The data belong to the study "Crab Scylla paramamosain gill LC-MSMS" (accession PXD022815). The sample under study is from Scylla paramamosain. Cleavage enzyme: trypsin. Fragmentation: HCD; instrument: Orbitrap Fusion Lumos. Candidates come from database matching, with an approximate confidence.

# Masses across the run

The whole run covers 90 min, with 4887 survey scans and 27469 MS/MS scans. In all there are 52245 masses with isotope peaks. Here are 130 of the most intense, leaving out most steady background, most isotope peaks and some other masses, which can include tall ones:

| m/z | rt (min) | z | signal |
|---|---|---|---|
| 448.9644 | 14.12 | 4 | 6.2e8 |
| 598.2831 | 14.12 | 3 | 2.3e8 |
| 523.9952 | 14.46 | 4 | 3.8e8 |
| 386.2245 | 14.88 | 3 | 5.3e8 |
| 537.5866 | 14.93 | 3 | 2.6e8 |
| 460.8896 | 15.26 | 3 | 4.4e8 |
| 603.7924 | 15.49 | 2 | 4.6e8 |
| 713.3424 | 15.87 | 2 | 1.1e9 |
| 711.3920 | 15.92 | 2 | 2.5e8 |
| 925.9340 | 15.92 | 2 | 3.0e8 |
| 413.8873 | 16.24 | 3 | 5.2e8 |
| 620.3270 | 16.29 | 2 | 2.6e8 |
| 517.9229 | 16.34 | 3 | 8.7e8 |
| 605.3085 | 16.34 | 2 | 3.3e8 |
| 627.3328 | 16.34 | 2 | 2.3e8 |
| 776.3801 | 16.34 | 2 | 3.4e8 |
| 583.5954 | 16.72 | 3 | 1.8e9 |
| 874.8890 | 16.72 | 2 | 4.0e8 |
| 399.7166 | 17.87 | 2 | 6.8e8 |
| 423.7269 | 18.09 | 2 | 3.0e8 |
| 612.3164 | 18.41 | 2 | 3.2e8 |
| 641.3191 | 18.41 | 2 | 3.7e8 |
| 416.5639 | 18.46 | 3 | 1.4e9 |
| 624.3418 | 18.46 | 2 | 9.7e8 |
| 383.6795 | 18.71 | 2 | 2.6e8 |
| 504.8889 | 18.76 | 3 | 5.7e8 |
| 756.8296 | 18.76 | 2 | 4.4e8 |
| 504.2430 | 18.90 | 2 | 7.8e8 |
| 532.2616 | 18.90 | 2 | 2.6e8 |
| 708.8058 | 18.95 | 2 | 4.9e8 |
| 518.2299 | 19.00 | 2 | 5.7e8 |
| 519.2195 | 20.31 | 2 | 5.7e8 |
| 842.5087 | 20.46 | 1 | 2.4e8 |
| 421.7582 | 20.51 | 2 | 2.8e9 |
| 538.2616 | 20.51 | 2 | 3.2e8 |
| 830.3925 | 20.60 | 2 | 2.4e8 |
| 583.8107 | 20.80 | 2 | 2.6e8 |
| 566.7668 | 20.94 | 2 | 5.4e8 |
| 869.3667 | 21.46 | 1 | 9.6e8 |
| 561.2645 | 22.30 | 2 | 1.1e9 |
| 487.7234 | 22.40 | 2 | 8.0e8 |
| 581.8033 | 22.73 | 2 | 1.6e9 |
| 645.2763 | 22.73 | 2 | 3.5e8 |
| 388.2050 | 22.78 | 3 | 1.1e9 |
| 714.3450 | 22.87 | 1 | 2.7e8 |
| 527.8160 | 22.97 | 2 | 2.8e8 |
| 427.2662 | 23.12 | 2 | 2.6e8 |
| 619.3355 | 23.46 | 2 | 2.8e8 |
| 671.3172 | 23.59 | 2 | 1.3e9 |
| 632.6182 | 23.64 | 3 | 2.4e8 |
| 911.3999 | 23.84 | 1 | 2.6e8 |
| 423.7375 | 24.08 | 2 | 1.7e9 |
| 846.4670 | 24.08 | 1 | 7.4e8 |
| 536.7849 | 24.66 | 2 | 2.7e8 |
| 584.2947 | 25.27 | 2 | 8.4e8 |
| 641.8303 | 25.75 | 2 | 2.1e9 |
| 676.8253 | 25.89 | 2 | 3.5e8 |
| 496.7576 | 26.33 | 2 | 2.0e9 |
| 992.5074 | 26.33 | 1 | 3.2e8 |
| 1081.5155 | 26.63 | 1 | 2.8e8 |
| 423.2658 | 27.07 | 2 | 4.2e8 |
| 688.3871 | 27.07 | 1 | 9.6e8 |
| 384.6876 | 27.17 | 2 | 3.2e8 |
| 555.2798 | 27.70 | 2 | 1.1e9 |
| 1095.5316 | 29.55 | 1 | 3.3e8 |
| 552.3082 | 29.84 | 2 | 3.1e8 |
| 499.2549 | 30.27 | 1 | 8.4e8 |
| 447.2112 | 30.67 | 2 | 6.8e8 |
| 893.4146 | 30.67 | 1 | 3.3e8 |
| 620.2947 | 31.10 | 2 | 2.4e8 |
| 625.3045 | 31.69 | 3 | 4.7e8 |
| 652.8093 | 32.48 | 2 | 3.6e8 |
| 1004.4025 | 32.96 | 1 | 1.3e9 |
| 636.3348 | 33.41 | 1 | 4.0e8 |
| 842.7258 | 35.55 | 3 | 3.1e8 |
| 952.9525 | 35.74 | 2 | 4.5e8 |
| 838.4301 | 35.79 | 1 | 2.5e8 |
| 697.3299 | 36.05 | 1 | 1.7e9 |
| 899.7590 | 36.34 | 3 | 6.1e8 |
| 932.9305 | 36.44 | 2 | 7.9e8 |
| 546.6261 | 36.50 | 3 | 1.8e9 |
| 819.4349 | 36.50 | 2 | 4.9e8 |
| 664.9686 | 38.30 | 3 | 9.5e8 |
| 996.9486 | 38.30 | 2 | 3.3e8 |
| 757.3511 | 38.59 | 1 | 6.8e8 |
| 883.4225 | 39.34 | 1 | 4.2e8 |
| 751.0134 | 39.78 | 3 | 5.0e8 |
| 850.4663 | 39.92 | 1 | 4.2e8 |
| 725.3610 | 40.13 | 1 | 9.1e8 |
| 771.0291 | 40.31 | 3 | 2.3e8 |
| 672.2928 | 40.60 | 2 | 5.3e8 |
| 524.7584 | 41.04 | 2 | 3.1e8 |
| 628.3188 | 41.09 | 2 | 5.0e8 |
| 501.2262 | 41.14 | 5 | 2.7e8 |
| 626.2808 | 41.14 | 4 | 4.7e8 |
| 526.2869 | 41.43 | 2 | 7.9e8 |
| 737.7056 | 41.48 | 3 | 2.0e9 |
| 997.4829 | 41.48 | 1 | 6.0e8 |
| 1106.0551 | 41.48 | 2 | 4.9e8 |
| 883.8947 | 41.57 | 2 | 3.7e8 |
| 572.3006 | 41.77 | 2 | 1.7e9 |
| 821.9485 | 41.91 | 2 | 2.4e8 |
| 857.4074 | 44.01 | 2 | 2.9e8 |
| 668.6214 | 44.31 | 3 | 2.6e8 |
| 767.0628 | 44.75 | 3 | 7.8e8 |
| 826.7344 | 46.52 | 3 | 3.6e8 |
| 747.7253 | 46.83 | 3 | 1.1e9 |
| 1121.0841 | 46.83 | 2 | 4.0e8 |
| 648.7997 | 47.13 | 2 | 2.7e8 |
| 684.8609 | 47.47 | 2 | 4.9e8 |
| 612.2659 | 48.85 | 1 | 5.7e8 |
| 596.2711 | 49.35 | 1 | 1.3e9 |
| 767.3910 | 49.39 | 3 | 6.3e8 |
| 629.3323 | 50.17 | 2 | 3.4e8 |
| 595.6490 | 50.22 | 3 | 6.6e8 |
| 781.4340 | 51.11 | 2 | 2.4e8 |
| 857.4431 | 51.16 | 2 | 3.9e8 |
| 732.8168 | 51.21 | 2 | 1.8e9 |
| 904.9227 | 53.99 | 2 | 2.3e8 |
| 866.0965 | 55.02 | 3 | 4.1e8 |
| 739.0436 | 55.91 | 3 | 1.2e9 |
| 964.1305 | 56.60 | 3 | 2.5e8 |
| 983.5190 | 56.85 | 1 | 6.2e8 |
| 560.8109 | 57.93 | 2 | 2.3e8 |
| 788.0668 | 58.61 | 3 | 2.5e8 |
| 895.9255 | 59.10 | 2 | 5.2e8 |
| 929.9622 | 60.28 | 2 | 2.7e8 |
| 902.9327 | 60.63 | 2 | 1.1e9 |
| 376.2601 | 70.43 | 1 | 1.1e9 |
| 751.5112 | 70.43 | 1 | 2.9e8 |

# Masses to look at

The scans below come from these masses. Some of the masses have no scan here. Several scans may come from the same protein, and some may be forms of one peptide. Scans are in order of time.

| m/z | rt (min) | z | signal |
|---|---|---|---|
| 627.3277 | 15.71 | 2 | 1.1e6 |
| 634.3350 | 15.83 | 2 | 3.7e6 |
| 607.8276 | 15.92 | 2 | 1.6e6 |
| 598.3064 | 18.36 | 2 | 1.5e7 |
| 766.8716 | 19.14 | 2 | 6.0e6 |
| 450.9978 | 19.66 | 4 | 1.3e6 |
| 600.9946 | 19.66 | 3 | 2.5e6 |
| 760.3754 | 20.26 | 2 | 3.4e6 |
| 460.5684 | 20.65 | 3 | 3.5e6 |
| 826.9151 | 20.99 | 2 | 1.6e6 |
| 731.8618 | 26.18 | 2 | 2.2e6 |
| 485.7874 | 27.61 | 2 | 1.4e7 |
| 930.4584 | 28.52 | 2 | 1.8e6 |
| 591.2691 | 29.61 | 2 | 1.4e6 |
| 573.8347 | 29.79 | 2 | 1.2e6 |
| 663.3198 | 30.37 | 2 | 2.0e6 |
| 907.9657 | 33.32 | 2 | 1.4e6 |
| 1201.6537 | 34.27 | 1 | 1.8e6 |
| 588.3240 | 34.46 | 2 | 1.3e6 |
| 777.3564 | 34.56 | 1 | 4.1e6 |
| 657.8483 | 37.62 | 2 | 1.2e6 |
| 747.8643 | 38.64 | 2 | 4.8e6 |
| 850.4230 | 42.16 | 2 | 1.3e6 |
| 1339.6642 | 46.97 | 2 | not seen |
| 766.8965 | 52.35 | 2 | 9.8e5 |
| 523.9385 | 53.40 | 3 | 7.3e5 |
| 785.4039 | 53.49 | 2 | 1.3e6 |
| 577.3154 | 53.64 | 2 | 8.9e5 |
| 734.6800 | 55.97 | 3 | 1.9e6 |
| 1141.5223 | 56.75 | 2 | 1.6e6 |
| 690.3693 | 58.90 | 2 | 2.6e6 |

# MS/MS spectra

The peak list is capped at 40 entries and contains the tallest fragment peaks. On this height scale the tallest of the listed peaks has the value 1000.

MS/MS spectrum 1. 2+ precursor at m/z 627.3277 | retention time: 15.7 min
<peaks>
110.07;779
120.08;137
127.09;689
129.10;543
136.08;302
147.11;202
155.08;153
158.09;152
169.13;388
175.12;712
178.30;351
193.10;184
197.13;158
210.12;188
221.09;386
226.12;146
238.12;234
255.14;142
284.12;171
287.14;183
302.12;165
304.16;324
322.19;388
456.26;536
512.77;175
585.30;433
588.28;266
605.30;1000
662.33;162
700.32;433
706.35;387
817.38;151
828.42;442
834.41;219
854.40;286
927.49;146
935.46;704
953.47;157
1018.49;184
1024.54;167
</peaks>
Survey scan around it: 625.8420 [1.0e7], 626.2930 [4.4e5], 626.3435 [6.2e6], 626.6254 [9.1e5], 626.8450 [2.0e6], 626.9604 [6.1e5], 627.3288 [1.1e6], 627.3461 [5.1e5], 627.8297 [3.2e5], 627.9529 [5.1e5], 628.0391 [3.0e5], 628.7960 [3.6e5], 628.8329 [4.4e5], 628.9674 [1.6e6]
Proposed sequence: unknown

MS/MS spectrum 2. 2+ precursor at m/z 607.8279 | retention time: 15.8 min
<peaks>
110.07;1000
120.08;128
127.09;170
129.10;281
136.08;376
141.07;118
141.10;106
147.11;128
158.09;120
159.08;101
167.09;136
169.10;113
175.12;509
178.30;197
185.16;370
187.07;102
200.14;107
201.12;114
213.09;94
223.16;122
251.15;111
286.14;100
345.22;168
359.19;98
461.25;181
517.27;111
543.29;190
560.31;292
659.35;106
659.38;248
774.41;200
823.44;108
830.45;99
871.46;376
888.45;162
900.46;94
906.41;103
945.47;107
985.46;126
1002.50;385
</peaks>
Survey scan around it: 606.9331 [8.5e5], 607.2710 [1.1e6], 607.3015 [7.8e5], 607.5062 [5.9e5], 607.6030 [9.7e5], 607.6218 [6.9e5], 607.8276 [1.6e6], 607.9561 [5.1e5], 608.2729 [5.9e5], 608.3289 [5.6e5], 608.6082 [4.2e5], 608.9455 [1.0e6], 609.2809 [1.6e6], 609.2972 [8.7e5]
Proposed sequence: VINNDVVAQSR
Confidence in the match: 99%
Fragment ions: y1 (175.12); y4 (461.25); y5 (560.31); y6 (659.38); y7 (774.41); y8 (888.45); y9 (1002.50); y1-NH3 (158.09); y5-NH3 (543.29); y9-NH3 (985.46); a2 (185.16)

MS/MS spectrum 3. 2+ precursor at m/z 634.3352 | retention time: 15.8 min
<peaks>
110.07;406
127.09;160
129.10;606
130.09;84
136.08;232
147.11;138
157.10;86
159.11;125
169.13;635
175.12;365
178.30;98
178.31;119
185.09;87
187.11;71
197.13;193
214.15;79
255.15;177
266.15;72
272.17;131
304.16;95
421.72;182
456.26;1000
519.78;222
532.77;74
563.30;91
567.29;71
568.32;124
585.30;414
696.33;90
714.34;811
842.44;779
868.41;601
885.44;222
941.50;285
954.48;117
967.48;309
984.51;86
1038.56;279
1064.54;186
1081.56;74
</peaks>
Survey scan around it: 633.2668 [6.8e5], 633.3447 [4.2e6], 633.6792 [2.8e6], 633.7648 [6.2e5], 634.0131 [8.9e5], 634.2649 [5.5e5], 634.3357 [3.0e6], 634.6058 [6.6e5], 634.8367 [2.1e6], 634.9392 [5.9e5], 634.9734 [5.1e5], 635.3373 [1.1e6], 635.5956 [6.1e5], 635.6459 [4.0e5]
Proposed sequence: no peptide assigned

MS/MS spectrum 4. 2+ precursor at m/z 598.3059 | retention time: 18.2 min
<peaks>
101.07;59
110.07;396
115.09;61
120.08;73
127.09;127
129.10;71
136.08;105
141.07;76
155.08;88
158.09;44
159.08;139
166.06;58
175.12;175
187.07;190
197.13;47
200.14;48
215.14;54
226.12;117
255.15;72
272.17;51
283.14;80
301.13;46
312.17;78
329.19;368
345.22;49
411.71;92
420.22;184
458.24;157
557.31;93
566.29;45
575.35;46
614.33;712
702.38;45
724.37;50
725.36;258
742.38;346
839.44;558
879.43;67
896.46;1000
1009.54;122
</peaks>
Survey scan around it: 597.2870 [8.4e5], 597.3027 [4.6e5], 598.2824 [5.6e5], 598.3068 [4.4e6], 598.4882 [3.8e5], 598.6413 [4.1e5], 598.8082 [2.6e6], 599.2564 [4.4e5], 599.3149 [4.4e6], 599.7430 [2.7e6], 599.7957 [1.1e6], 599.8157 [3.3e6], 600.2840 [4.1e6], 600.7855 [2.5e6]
Proposed sequence: EINHLEDGLR
Confidence in the match: 90%
Fragment ions: y1 (175.12); y3 (345.22); y6 (702.38); y7 (839.44); y7^2+ (420.22); y1-NH3 (158.09); y7-NH3^2+ (411.71); a2 (215.14); immonium H (110.07)

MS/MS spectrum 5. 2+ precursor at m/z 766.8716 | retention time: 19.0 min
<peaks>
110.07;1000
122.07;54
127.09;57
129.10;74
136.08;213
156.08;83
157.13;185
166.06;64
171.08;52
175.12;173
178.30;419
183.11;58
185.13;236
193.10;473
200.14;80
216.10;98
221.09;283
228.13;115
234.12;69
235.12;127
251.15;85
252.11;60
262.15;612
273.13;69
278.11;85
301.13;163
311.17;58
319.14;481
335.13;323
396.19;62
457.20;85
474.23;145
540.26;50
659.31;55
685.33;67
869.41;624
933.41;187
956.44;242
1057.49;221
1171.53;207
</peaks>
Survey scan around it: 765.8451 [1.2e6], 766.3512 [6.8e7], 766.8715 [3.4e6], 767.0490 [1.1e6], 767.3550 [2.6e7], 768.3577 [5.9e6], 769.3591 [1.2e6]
Proposed sequence: LAINTSPSM(ox)QPDSR
Confidence in the match: 75%
Alternatives: LAINTSP(ox)SMQPDSR 5%
These differ only in where the modification sits.
Fragment ions (top candidate): y1 (175.12); y2 (262.15); y4 (474.23); y8 (933.41); b2 (185.13); y4-NH3 (457.20); y6-CH4SO (685.33); y8-CH4SO (869.41); y9-CH4SO (956.44); y10-CH4SO (1057.49); y11-CH4SO (1171.53); a2 (157.13)

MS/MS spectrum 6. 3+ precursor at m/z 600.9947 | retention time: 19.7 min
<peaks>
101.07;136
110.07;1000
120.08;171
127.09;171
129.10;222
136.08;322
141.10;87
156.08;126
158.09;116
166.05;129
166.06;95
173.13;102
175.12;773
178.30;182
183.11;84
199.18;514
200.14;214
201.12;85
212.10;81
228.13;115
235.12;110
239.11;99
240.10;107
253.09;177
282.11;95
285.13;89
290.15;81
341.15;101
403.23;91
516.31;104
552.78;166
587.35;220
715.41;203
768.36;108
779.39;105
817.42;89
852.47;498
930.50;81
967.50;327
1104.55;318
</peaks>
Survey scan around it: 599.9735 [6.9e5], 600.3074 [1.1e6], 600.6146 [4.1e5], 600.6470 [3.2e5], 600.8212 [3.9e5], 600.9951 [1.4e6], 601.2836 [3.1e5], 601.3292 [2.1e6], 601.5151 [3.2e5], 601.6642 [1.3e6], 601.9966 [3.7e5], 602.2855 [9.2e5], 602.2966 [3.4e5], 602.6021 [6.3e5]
Proposed sequence: LIQQTIHDHQALIDR
Confidence in the match: 99%
Fragment ions: y1 (175.12); y2 (290.15); y3 (403.23); y4 (516.31); y5 (587.35); y6 (715.41); y7 (852.47); y8 (967.50); y9 (1104.55); y9^2+ (552.78); y1-NH3 (158.09); y13-NH3^2+ (779.39); a2 (199.18); internal HD (253.09); immonium Q (101.07); immonium H (110.07)

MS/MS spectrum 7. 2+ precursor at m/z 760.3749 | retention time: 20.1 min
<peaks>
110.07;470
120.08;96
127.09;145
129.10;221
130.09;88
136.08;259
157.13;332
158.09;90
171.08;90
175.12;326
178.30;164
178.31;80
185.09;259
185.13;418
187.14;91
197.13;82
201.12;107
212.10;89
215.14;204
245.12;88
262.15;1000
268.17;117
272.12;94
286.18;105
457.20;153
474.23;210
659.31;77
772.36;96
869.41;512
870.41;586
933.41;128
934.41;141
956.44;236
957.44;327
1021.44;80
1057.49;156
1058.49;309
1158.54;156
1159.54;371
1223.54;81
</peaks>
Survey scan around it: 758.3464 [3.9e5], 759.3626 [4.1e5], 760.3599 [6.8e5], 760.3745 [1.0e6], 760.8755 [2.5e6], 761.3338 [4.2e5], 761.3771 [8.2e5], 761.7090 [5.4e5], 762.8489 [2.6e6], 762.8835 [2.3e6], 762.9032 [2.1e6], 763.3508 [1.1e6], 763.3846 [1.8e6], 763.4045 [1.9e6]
Proposed sequence: LAITTSPSM(ox)QPDSR
Confidence in the match: 75%
Fragment ions: y1 (175.12); y2 (262.15); y4 (474.23); y8 (933.41); b2 (185.13); y1-NH3 (158.09); y2-NH3 (245.12); y4-NH3 (457.20); y7-CH4SO (772.36); y8-CH4SO (869.41); y9-CH4SO (956.44); y10-CH4SO (1057.49); y11-CH4SO (1158.54); y12-H2O^2+ (659.31); a2 (157.13); internal AIT-H2O (268.17); internal SPS (272.12); internal AIT (286.18); y8 isotope (934.41)

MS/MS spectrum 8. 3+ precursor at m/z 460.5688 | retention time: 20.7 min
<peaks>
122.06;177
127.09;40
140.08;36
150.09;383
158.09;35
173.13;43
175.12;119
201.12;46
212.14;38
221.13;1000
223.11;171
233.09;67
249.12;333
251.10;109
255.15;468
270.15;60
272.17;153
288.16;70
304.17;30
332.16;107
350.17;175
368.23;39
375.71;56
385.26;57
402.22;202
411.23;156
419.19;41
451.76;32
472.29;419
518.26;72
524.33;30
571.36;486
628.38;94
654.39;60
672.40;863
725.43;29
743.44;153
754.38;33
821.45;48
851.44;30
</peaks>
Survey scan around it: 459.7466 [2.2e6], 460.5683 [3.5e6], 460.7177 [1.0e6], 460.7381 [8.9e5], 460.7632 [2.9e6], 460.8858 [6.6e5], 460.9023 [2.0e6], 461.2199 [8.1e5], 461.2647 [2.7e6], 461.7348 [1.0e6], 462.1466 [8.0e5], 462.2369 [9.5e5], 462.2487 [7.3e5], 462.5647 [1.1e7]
Proposed sequence: EGLTQPDDLHVR
Confidence in the match: 55%
Fragment ions: y1 (175.12); y4 (524.33); y6 (754.38); y7 (851.44); y1-NH3 (158.09)

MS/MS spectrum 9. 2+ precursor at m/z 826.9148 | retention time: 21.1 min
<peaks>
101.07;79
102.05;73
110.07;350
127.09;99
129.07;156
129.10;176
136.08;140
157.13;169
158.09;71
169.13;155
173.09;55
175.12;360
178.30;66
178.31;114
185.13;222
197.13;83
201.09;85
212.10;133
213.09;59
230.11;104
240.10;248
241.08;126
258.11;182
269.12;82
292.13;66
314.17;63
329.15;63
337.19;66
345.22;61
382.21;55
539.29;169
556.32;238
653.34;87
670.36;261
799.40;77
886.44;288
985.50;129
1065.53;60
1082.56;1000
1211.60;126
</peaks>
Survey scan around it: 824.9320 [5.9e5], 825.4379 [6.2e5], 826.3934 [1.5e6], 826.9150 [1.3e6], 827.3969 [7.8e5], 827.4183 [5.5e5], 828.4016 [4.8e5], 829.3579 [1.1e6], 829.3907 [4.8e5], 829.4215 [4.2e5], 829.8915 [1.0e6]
Proposed sequence: LAEQEPVSENPNGLR
Confidence in the match: 99%
Fragment ions: y1 (175.12); y3 (345.22); y5 (556.32); y6 (670.36); y7 (799.40); y8 (886.44); y9 (985.50); y10 (1082.56); y11 (1211.60); b2 (185.13); b3 (314.17); y1-NH3 (158.09); y5-NH3 (539.29); y6-NH3 (653.34); y10-NH3 (1065.53); a2 (157.13); internal PV-CO (169.13); internal AE-CO (173.09); internal PV (197.13); internal AE (201.09); internal NP (212.10); internal EQ-CO (230.11); internal EQ-H2O (240.10); internal EQ (258.11); internal PNG (269.12); internal AEQ (329.15); internal PNGL (382.21); immonium Q (101.07); immonium E (102.05)

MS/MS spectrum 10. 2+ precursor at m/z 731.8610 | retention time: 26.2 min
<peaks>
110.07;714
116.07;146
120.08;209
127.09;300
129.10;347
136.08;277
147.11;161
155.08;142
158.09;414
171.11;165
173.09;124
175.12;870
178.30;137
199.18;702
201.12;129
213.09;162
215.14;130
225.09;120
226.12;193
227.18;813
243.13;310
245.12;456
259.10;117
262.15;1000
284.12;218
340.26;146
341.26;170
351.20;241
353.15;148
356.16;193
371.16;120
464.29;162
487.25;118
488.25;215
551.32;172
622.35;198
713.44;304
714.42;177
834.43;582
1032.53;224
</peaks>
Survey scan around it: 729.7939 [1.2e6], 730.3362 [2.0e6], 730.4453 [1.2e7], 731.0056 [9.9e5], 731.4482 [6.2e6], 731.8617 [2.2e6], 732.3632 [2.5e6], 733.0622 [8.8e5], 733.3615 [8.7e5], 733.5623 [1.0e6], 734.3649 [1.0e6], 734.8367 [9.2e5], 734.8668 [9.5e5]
Proposed sequence: ATSGNPTPDASLGFK
Confidence in the match: 99%
Fragment ions: y1 (147.11); y3 (351.20); y4 (464.29); y5 (551.32); y6 (622.35); y8 (834.43); y10 (1032.53); b2 (173.09); y1-H2O (129.10); b2-H2O (155.08); immonium F (120.08)

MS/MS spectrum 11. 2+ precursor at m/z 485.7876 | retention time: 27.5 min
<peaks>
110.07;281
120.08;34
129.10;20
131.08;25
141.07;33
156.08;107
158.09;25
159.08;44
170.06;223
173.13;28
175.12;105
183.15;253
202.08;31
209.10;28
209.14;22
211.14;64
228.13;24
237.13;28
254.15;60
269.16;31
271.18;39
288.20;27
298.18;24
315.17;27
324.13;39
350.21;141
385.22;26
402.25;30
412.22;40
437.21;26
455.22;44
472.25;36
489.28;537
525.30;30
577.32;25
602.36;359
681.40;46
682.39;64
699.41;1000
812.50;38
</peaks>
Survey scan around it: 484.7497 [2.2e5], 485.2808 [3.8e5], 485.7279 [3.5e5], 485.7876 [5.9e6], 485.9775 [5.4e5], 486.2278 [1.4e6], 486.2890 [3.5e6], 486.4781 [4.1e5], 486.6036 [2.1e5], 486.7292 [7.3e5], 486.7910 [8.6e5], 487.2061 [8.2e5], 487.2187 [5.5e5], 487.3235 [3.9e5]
Proposed sequence: ASLPISNLR
Confidence in the match: 99%
Fragment ions: y1 (175.12); y2 (288.20); y3 (402.25); y4 (489.28); y5 (602.36); y6 (699.41); y6^2+ (350.21); y7 (812.50); b2 (159.08); y1-NH3 (158.09); y2-NH3 (271.18); y3-NH3 (385.22); y4-NH3 (472.25); y6-H2O (681.40); y6-NH3 (682.39); b2-H2O (141.07); b3-H2O (254.15); a2 (131.08); internal LP-CO (183.15); internal SN (202.08); internal LP (211.14); internal NL (228.13); internal SLP (298.18); internal ISN (315.17); internal PISN (412.22); internal PISNL (525.30)

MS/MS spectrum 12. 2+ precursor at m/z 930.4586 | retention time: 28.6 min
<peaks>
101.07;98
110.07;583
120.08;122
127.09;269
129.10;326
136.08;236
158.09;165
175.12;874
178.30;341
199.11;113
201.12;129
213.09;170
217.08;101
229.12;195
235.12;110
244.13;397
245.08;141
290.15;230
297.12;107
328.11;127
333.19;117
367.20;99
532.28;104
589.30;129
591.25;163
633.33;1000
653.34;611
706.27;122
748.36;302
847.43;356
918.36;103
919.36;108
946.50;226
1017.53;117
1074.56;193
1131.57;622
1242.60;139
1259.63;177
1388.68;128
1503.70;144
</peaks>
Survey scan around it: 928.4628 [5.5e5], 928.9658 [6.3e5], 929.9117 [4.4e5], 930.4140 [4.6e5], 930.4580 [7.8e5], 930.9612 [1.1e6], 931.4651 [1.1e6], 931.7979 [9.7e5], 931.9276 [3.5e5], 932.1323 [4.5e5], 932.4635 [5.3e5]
Proposed sequence: SGVLDEQGGAVVDTAQGTR
Confidence in the match: 99%
Fragment ions: y1 (175.12); y3 (333.19); y5 (532.28); y6 (633.33); y7 (748.36); y8 (847.43); y9 (946.50); y10 (1017.53); y11 (1074.56); y12 (1131.57); y13 (1259.63); y14 (1388.68); y15 (1503.70); b3 (244.13); y1-NH3 (158.09); y13-NH3 (1242.60); internal LD-CO (201.12); internal DT (217.08); internal LD (229.12); internal DE (245.08); immonium Q (101.07)

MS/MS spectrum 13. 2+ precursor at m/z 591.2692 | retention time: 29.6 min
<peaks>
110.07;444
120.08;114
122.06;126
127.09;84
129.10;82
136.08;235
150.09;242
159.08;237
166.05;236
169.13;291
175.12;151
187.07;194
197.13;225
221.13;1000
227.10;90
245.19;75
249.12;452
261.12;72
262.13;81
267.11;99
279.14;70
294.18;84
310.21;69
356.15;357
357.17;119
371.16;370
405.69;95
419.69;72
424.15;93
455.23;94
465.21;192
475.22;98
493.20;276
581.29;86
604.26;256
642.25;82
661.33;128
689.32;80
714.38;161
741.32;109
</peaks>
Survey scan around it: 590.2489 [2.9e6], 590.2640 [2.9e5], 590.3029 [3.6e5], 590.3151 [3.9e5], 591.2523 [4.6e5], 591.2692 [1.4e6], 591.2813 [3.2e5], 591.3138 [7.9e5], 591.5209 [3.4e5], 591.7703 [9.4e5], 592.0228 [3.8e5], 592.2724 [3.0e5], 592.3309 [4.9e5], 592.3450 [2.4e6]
Proposed sequence: DAADEVSAEFK
Confidence in the match: 90%
Fragment ions: y2 (294.18); y5 (581.29); b2 (187.07); y1-H2O (129.10); b8-H2O (741.32); a2 (159.08); immonium F (120.08)

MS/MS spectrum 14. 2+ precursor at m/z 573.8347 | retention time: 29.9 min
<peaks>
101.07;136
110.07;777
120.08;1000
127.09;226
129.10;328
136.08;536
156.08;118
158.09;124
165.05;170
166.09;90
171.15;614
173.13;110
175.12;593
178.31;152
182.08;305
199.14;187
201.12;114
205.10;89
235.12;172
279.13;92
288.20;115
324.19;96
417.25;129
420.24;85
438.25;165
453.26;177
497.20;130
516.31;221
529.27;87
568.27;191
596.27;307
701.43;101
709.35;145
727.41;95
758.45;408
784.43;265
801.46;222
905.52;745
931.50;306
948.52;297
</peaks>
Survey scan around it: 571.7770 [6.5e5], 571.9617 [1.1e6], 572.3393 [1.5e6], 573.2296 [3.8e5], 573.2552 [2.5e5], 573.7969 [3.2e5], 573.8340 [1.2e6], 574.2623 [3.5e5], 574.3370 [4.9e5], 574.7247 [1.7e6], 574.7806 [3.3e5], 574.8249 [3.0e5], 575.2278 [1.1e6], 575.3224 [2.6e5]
Proposed sequence: (carb)-VVFGGKVIER
Confidence in the match: 65%
Alternatives: VVFGGK(carb)VIER 20%
These differ only in where the modification sits.
Fragment ions (top candidate): y1 (175.12); y3 (417.25); y4 (516.31); y6 (701.43); y7 (758.45); y8 (905.52); y8^2+ (453.26); y1-NH3 (158.09); immonium F (120.08)

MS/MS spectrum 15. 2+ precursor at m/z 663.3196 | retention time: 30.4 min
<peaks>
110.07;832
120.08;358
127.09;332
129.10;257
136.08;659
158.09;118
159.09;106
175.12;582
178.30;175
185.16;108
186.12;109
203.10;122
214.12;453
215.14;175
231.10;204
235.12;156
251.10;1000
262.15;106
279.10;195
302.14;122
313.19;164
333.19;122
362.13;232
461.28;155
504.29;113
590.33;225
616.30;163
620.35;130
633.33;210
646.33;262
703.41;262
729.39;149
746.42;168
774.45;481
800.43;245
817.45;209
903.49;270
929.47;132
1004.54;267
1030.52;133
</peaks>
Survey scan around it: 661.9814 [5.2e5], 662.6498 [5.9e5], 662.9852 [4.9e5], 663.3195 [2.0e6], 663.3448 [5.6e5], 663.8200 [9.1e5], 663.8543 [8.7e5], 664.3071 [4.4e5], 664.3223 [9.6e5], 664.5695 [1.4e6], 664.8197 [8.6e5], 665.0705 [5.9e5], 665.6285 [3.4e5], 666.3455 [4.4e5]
Proposed sequence: DYTEAIEK(carb)ASR
Confidence in the match: 80%
Fragment ions: y1 (175.12); y2 (262.15); y3 (333.19); y4 (504.29); y5 (633.33); y6 (746.42); y7 (817.45); b2 (279.10); y1-NH3 (158.09); y5-NH3 (616.30); y6-NH3 (729.39); y7-NH3 (800.43); y8-NH3 (929.47); y9-NH3 (1030.52); b3-H2O (362.13); a2 (251.10); internal TE-CO (203.10); internal TE (231.10); internal TEA (302.14); immonium Y (136.08)

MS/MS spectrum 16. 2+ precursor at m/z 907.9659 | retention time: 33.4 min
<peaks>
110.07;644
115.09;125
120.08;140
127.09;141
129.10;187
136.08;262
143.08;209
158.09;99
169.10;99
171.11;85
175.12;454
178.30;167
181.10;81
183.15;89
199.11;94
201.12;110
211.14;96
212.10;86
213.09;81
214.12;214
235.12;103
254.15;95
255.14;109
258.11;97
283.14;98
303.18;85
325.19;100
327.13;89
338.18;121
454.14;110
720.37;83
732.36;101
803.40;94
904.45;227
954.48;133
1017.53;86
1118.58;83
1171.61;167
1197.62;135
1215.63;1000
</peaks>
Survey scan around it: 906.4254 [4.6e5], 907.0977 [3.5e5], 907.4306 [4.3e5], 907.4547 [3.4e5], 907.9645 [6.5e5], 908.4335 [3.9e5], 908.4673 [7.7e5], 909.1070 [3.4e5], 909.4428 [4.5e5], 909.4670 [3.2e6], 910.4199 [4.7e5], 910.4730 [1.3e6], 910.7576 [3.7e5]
Proposed sequence: AAAADSLPTITAATGSSGPR
Confidence in the match: 90%
Fragment ions: y1 (175.12); y8 (732.36); y9 (803.40); y10 (904.45); y11 (1017.53); y12 (1118.58); y13 (1215.63); b2 (143.08); b3 (214.12); y1-NH3 (158.09); y2-NH3 (255.14); y13-H2O (1197.62); a2 (115.09); internal PT-CO (171.11); internal PT-H2O (181.10); internal LP-CO (183.15); internal PT (199.11); internal SL (201.12); internal LP (211.14); internal AAD (258.11)

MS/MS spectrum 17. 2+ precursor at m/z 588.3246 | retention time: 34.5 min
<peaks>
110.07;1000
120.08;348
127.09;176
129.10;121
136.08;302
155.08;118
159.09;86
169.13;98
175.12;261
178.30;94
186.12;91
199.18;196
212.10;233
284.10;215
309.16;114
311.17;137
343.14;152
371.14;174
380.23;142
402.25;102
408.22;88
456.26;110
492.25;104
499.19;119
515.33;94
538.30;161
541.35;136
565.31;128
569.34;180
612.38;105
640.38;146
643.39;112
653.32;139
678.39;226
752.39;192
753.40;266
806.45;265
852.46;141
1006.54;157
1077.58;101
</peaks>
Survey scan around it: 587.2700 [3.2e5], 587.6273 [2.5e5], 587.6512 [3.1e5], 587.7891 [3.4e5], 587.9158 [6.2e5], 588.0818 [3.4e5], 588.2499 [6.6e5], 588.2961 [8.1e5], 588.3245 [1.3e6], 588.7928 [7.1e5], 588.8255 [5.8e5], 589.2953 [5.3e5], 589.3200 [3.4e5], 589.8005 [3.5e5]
Proposed sequence: VAGPVVDYLSR
Confidence in the match: 90%
Fragment ions: y1 (175.12); y4 (538.30); y5 (653.32); y6 (752.39); immonium Y (136.08)

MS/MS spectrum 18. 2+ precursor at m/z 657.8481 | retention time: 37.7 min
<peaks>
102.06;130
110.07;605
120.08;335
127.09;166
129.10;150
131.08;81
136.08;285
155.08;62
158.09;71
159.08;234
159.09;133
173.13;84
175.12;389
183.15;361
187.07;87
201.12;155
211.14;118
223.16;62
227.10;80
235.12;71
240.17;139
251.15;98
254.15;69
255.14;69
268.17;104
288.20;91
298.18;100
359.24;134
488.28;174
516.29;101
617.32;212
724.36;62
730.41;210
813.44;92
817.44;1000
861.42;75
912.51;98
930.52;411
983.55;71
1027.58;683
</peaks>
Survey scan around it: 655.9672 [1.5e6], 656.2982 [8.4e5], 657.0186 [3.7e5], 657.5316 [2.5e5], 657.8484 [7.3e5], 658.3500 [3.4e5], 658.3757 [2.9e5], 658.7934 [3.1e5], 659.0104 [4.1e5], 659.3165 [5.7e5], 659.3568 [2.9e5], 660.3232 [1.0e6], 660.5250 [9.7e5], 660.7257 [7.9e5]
Proposed sequence: TGEPLSLEEAIR
Confidence in the match: 99%
Fragment ions: y1 (175.12); y2 (288.20); y3 (359.24); y4 (488.28); y5 (617.32); y6 (730.41); y7 (817.44); y8 (930.52); y9 (1027.58); b2 (159.08); y1-NH3 (158.09); y8-H2O (912.51); a2 (131.08); internal LS-CO (173.13); internal PL-CO (183.15); internal GE (187.07); internal LS (201.12); internal PL (211.14); internal EP (227.10); internal PLS (298.18); immonium E (102.06)

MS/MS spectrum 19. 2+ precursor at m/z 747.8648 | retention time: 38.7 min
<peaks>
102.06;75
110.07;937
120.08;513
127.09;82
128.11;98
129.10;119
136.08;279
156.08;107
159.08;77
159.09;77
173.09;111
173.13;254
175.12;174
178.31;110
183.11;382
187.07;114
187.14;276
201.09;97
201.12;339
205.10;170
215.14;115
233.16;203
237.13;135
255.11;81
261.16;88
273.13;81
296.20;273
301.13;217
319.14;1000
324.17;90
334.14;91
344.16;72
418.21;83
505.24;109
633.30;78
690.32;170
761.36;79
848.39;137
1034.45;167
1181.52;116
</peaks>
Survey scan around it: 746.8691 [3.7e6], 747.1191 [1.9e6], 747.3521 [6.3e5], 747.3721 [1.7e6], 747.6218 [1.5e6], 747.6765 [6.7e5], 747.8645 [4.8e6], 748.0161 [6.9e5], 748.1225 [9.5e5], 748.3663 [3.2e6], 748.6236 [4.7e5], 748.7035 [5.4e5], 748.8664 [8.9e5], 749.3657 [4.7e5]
Proposed sequence: VTIFGESAGGASVHY
Confidence in the match: 99%
Fragment ions: y2 (319.14); y3 (418.21); y4 (505.24); y6 (633.30); y7 (690.32); y8 (761.36); y9 (848.39); y11 (1034.45); y12 (1181.52); b2 (201.12); y2-H2O (301.13); b2-H2O (183.11); b3-H2O (296.20); a2 (173.13); internal SA (159.08); internal GE (187.07); internal TI-CO (187.14); internal FG (205.10); internal TI (215.14); internal IF-CO (233.16); internal VH (237.13); internal IF (261.16); internal SVH (324.17); internal FGE (334.14); immonium E (102.06); immonium H (110.07); immonium F (120.08); immonium Y (136.08)

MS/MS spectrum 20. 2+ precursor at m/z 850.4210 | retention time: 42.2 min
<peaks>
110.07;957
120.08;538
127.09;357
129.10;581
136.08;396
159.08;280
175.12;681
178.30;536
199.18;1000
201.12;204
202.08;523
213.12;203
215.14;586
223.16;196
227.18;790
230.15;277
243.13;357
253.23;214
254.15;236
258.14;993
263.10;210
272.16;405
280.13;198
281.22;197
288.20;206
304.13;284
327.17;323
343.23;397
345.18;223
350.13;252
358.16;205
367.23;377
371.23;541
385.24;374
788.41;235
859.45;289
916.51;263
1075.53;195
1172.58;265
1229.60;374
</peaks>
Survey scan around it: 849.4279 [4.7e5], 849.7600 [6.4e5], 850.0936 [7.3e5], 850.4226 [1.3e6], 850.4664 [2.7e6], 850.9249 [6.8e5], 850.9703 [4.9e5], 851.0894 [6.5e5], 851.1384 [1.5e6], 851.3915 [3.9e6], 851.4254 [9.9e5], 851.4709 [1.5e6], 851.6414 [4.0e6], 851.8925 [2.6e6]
Proposed sequence: IEDLGPSEAELELER
Confidence in the match: 99%
Fragment ions: y1 (175.12); y6 (788.41); y7 (859.45); y9 (1075.53); y10 (1172.58); y11 (1229.60); b2 (243.13); b3 (358.16); a2 (215.14)

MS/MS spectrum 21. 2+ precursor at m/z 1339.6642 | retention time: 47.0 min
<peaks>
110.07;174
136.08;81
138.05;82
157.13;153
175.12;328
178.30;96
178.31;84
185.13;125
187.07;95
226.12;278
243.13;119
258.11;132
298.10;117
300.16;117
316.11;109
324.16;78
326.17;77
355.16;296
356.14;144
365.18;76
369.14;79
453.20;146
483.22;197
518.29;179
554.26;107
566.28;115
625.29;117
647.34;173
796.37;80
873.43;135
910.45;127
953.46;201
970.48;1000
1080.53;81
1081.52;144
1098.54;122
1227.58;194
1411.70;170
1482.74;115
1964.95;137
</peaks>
Proposed sequence: ALEGELTPQEQAAIEQPPEELTER
Confidence in the match: 90%
Fragment ions: y1 (175.12); y4 (518.29); y5 (647.34); y7 (873.43); y8 (970.48); y9 (1098.54); y10 (1227.58); y12 (1411.70); y13 (1482.74); y17 (1964.95); b2 (185.13); y8-NH3 (953.46); y9-H2O (1080.53); y9-NH3 (1081.52); a2 (157.13); internal EG (187.07); internal PQ (226.12); internal LE (243.13); internal QE (258.11); internal EGE-H2O (298.10); internal LEG (300.16); internal EGE (316.11); internal PPE (324.16); internal PQE (355.16); internal PEE (356.14); internal PPEE (453.20); internal PQEQ (483.22); internal PQEQA (554.26); internal PPEEL (566.28); internal PQEQAA (625.29)

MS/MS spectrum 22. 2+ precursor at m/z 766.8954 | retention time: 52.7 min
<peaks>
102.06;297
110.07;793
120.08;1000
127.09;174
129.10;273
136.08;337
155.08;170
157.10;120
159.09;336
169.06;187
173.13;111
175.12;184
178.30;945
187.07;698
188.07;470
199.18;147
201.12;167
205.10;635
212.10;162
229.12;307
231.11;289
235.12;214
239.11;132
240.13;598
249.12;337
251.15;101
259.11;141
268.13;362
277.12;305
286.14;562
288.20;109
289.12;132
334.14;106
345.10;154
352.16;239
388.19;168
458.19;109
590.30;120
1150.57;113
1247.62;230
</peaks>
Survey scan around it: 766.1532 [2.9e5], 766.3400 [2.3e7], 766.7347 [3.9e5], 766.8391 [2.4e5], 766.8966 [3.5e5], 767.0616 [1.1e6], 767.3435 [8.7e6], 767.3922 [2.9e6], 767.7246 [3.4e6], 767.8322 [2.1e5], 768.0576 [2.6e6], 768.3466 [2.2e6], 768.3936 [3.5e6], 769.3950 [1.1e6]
Proposed sequence: TALPGFNLEGFPNR
Confidence in the match: 75%
Fragment ions: y1 (175.12); y5 (590.30); y10 (1150.57); y11 (1247.62); b2-H2O (155.08); immonium E (102.06); immonium F (120.08)

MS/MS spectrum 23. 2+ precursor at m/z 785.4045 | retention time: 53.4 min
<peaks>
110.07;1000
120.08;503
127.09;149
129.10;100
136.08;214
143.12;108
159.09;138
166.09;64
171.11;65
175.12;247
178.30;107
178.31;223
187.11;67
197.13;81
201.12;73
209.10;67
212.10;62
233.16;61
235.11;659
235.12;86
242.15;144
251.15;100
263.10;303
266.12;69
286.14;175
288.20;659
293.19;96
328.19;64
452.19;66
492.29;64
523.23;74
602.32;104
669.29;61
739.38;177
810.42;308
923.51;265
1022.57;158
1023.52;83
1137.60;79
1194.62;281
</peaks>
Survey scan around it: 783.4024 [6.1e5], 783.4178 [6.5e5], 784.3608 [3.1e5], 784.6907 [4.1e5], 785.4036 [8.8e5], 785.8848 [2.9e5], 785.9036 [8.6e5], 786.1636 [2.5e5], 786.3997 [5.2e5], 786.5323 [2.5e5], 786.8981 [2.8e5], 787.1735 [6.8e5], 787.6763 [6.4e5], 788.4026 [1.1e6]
Proposed sequence: DFLGDVIAHQADLR
Confidence in the match: 99%
Fragment ions: y1 (175.12); y2 (288.20); y5 (602.32); y6 (739.38); y7 (810.42); y8 (923.51); y9 (1022.57); y10 (1137.60); y11 (1194.62); b2 (263.10); a2 (235.11); internal LG-CO (143.12); internal LG (171.11); internal AH (209.10); internal HQ (266.12); internal LGD (286.14); internal DVI (328.19); internal HQAD (452.19); immonium H (110.07); immonium F (120.08)

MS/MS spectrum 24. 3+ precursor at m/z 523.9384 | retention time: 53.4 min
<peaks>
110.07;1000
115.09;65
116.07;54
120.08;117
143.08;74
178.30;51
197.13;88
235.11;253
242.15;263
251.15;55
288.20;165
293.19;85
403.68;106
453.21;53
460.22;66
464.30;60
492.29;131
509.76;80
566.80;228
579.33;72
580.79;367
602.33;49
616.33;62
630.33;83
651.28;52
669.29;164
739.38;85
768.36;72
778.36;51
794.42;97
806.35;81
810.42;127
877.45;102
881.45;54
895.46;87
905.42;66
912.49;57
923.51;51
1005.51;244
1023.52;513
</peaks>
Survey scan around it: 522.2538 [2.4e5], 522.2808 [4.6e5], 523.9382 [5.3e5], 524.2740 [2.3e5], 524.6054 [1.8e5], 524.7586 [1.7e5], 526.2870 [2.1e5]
The same neutral mass as scan 23, in a different charge state and at about the same time. Shared peaks include that scan's y2, y5, y6, y7 and y8.
Proposed sequence: DFLGDVIAHQADLR
Confidence in the match: 90%
Fragment ions: y2 (288.20); y5 (602.33); y6 (739.38); y7 (810.42); y8 (923.51); a2 (235.11); immonium H (110.07); immonium F (120.08)

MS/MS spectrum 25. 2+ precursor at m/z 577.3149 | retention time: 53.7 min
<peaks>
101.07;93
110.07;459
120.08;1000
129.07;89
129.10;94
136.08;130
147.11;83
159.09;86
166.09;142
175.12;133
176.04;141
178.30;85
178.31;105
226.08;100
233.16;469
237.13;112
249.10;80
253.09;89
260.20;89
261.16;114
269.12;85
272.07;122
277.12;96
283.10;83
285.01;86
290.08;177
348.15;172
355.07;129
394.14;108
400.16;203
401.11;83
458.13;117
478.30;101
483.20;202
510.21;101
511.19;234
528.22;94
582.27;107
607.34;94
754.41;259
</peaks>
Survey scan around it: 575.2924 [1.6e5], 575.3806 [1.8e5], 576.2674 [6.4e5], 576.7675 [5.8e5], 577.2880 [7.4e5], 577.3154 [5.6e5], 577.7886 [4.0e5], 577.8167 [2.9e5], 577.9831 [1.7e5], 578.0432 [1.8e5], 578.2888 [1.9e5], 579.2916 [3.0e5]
Proposed sequence: AGGTLFEAFLK
Confidence in the match: 99%
Fragment ions: y1 (147.11); y2 (260.20); y4 (478.30); y5 (607.34); y6 (754.41); b2 (129.07); y1-H2O (129.10); b4-H2O (269.12); a2 (101.07); internal FEA (348.15); immonium F (120.08)

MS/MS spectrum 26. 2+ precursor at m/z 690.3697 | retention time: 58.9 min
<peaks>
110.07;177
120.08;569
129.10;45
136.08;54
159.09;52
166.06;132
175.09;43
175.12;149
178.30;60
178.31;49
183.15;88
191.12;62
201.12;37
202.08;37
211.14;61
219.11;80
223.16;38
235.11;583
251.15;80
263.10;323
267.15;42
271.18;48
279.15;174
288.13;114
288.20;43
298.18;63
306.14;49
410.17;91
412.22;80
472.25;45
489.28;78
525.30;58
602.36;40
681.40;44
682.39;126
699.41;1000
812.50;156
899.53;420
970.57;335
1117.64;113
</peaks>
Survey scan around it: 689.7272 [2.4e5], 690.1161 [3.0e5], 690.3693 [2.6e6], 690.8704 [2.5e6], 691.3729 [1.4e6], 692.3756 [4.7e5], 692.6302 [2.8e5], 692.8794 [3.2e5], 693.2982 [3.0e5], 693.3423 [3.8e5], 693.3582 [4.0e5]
Against scan 11, the neutral mass is about 409.16 Da heavier. Recurring here: that scan's y1, y2, y4, y5, y6 and y7.
Proposed sequence: DFFASLPISNLR
Confidence in the match: 99%
Fragment ions: y1 (175.12); y2 (288.20); y4 (489.28); y5 (602.36); y6 (699.41); y7 (812.50); y8 (899.53); y9 (970.57); y10 (1117.64); b2 (263.10); b3 (410.17); y2-NH3 (271.18); y4-NH3 (472.25); y6-H2O (681.40); y6-NH3 (682.39); a2 (235.11); internal LP-CO (183.15); internal FA-CO (191.12); internal SL (201.12); internal SN (202.08); internal LP (211.14); internal FA (219.11); internal FAS-H2O (288.13); internal SLP (298.18); internal FAS (306.14); internal PISN (412.22); internal PISNL (525.30); immonium F (120.08)

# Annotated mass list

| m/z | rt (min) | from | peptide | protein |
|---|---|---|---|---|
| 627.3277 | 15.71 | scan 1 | not assigned | - |
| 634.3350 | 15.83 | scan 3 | not assigned | - |
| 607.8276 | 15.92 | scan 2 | VINNDVVAQSR | Microtubule-actin cross-linking factor 1 (A0AAW0SK90) |
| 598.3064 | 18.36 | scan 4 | EINHLEDGLR | Microtubule-actin cross-linking factor 1 (A0AAW0SK90) |
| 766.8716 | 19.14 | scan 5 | LAINTSPSM(ox)QPDSR (site uncertain) | a variant or close relative of Carboxylic ester hydrolase (A0AAW0V6S4) |
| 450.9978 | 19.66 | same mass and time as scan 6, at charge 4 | LIQQTIHDHQALIDR | Microtubule-actin cross-linking factor 1 (A0AAW0SK90) |
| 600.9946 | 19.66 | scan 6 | LIQQTIHDHQALIDR | Microtubule-actin cross-linking factor 1 (A0AAW0SK90) |
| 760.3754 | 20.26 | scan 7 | LAITTSPSM(ox)QPDSR (uncertain) | Carboxylic ester hydrolase (A0AAW0V6S4), if the peptide is right |
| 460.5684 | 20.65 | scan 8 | EGLTQPDDLHVR (uncertain) | a variant or close relative of Carboxylic ester hydrolase (A0AAW0V6S4), if the peptide is right |
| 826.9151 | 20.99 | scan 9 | LAEQEPVSENPNGLR | Microtubule-actin cross-linking factor 1 (A0AAW0SK90) |
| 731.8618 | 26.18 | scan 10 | ATSGNPTPDASLGFK | Carboxylic ester hydrolase (A0AAW0V6S4) |
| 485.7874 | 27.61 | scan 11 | ASLPISNLR | Carboxylic ester hydrolase (A0AAW0V6S4) |
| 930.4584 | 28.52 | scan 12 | SGVLDEQGGAVVDTAQGTR | Microtubule-actin cross-linking factor 1 (A0AAW0SK90) |
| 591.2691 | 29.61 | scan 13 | DAADEVSAEFK | Microtubule-actin cross-linking factor 1 (A0AAW0SK90) |
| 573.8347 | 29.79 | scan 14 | (carb)-VVFGGKVIER (uncertain) | aldehyde dehydrogenase (NAD(+)) (A0AAW0T4V3), if the peptide is right |
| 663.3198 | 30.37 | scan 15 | DYTEAIEK(carb)ASR (uncertain) | Microtubule-actin cross-linking factor 1 (A0AAW0SK90), if the peptide is right |
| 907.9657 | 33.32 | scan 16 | AAAADSLPTITAATGSSGPR | TOM1-like protein 2 (A0AAW0TAU5) |
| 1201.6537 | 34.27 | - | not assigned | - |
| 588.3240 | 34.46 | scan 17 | VAGPVVDYLSR | Saccharopine dehydrogenase (NAD(+), L-glutamate-forming) (A0AAW0SM31) |
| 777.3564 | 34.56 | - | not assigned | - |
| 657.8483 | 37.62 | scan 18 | TGEPLSLEEAIR | Microtubule-actin cross-linking factor 1 (A0AAW0SK90) |
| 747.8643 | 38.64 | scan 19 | VTIFGESAGGASVHY | Carboxylic ester hydrolase (A0AAW0V6S4) |
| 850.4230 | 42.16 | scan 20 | IEDLGPSEAELELER | Microtubule-actin cross-linking factor 1 (A0AAW0SK90) |
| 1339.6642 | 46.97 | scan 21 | ALEGELTPQEQAAIEQPPEELTER | Microtubule-actin cross-linking factor 1 (A0AAW0SK90) |
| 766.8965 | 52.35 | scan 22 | TALPGFNLEGFPNR (uncertain) | Saccharopine dehydrogenase (NAD(+), L-glutamate-forming) (A0AAW0SM31), if the peptide is right |
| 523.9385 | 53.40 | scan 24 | DFLGDVIAHQADLR | Microtubule-actin cross-linking factor 1 (A0AAW0SK90) |
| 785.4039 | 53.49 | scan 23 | DFLGDVIAHQADLR | Microtubule-actin cross-linking factor 1 (A0AAW0SK90) |
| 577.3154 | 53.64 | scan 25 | AGGTLFEAFLK | Carboxylic ester hydrolase (A0AAW0V6S4) |
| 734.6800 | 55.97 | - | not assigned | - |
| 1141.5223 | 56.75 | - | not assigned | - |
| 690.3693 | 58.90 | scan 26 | DFFASLPISNLR | Carboxylic ester hydrolase (A0AAW0V6S4) |

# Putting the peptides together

- Scans 2, 4, 6, 9, 12, 13, 18, 20, 21, 23 and 24: 10 peptides of Microtubule-actin cross-linking factor 1 (O3P69_011965, A0AAW0SK90). These scans cover residues 246-260, 333-342, 346-360, 3513-3524, 4318-4336, 4382-4396, 4517-4530, 4574-4584, 4633-4643 and 4658-4681 of its 4751 residues. Scan 15 may belong here too.
- Scans 5, 10, 11, 19, 25 and 26: 6 peptides of Carboxylic ester hydrolase (O3P69_002067, A0AAW0V6S4) or of its close relatives. Scans 7 and 8 may belong here too.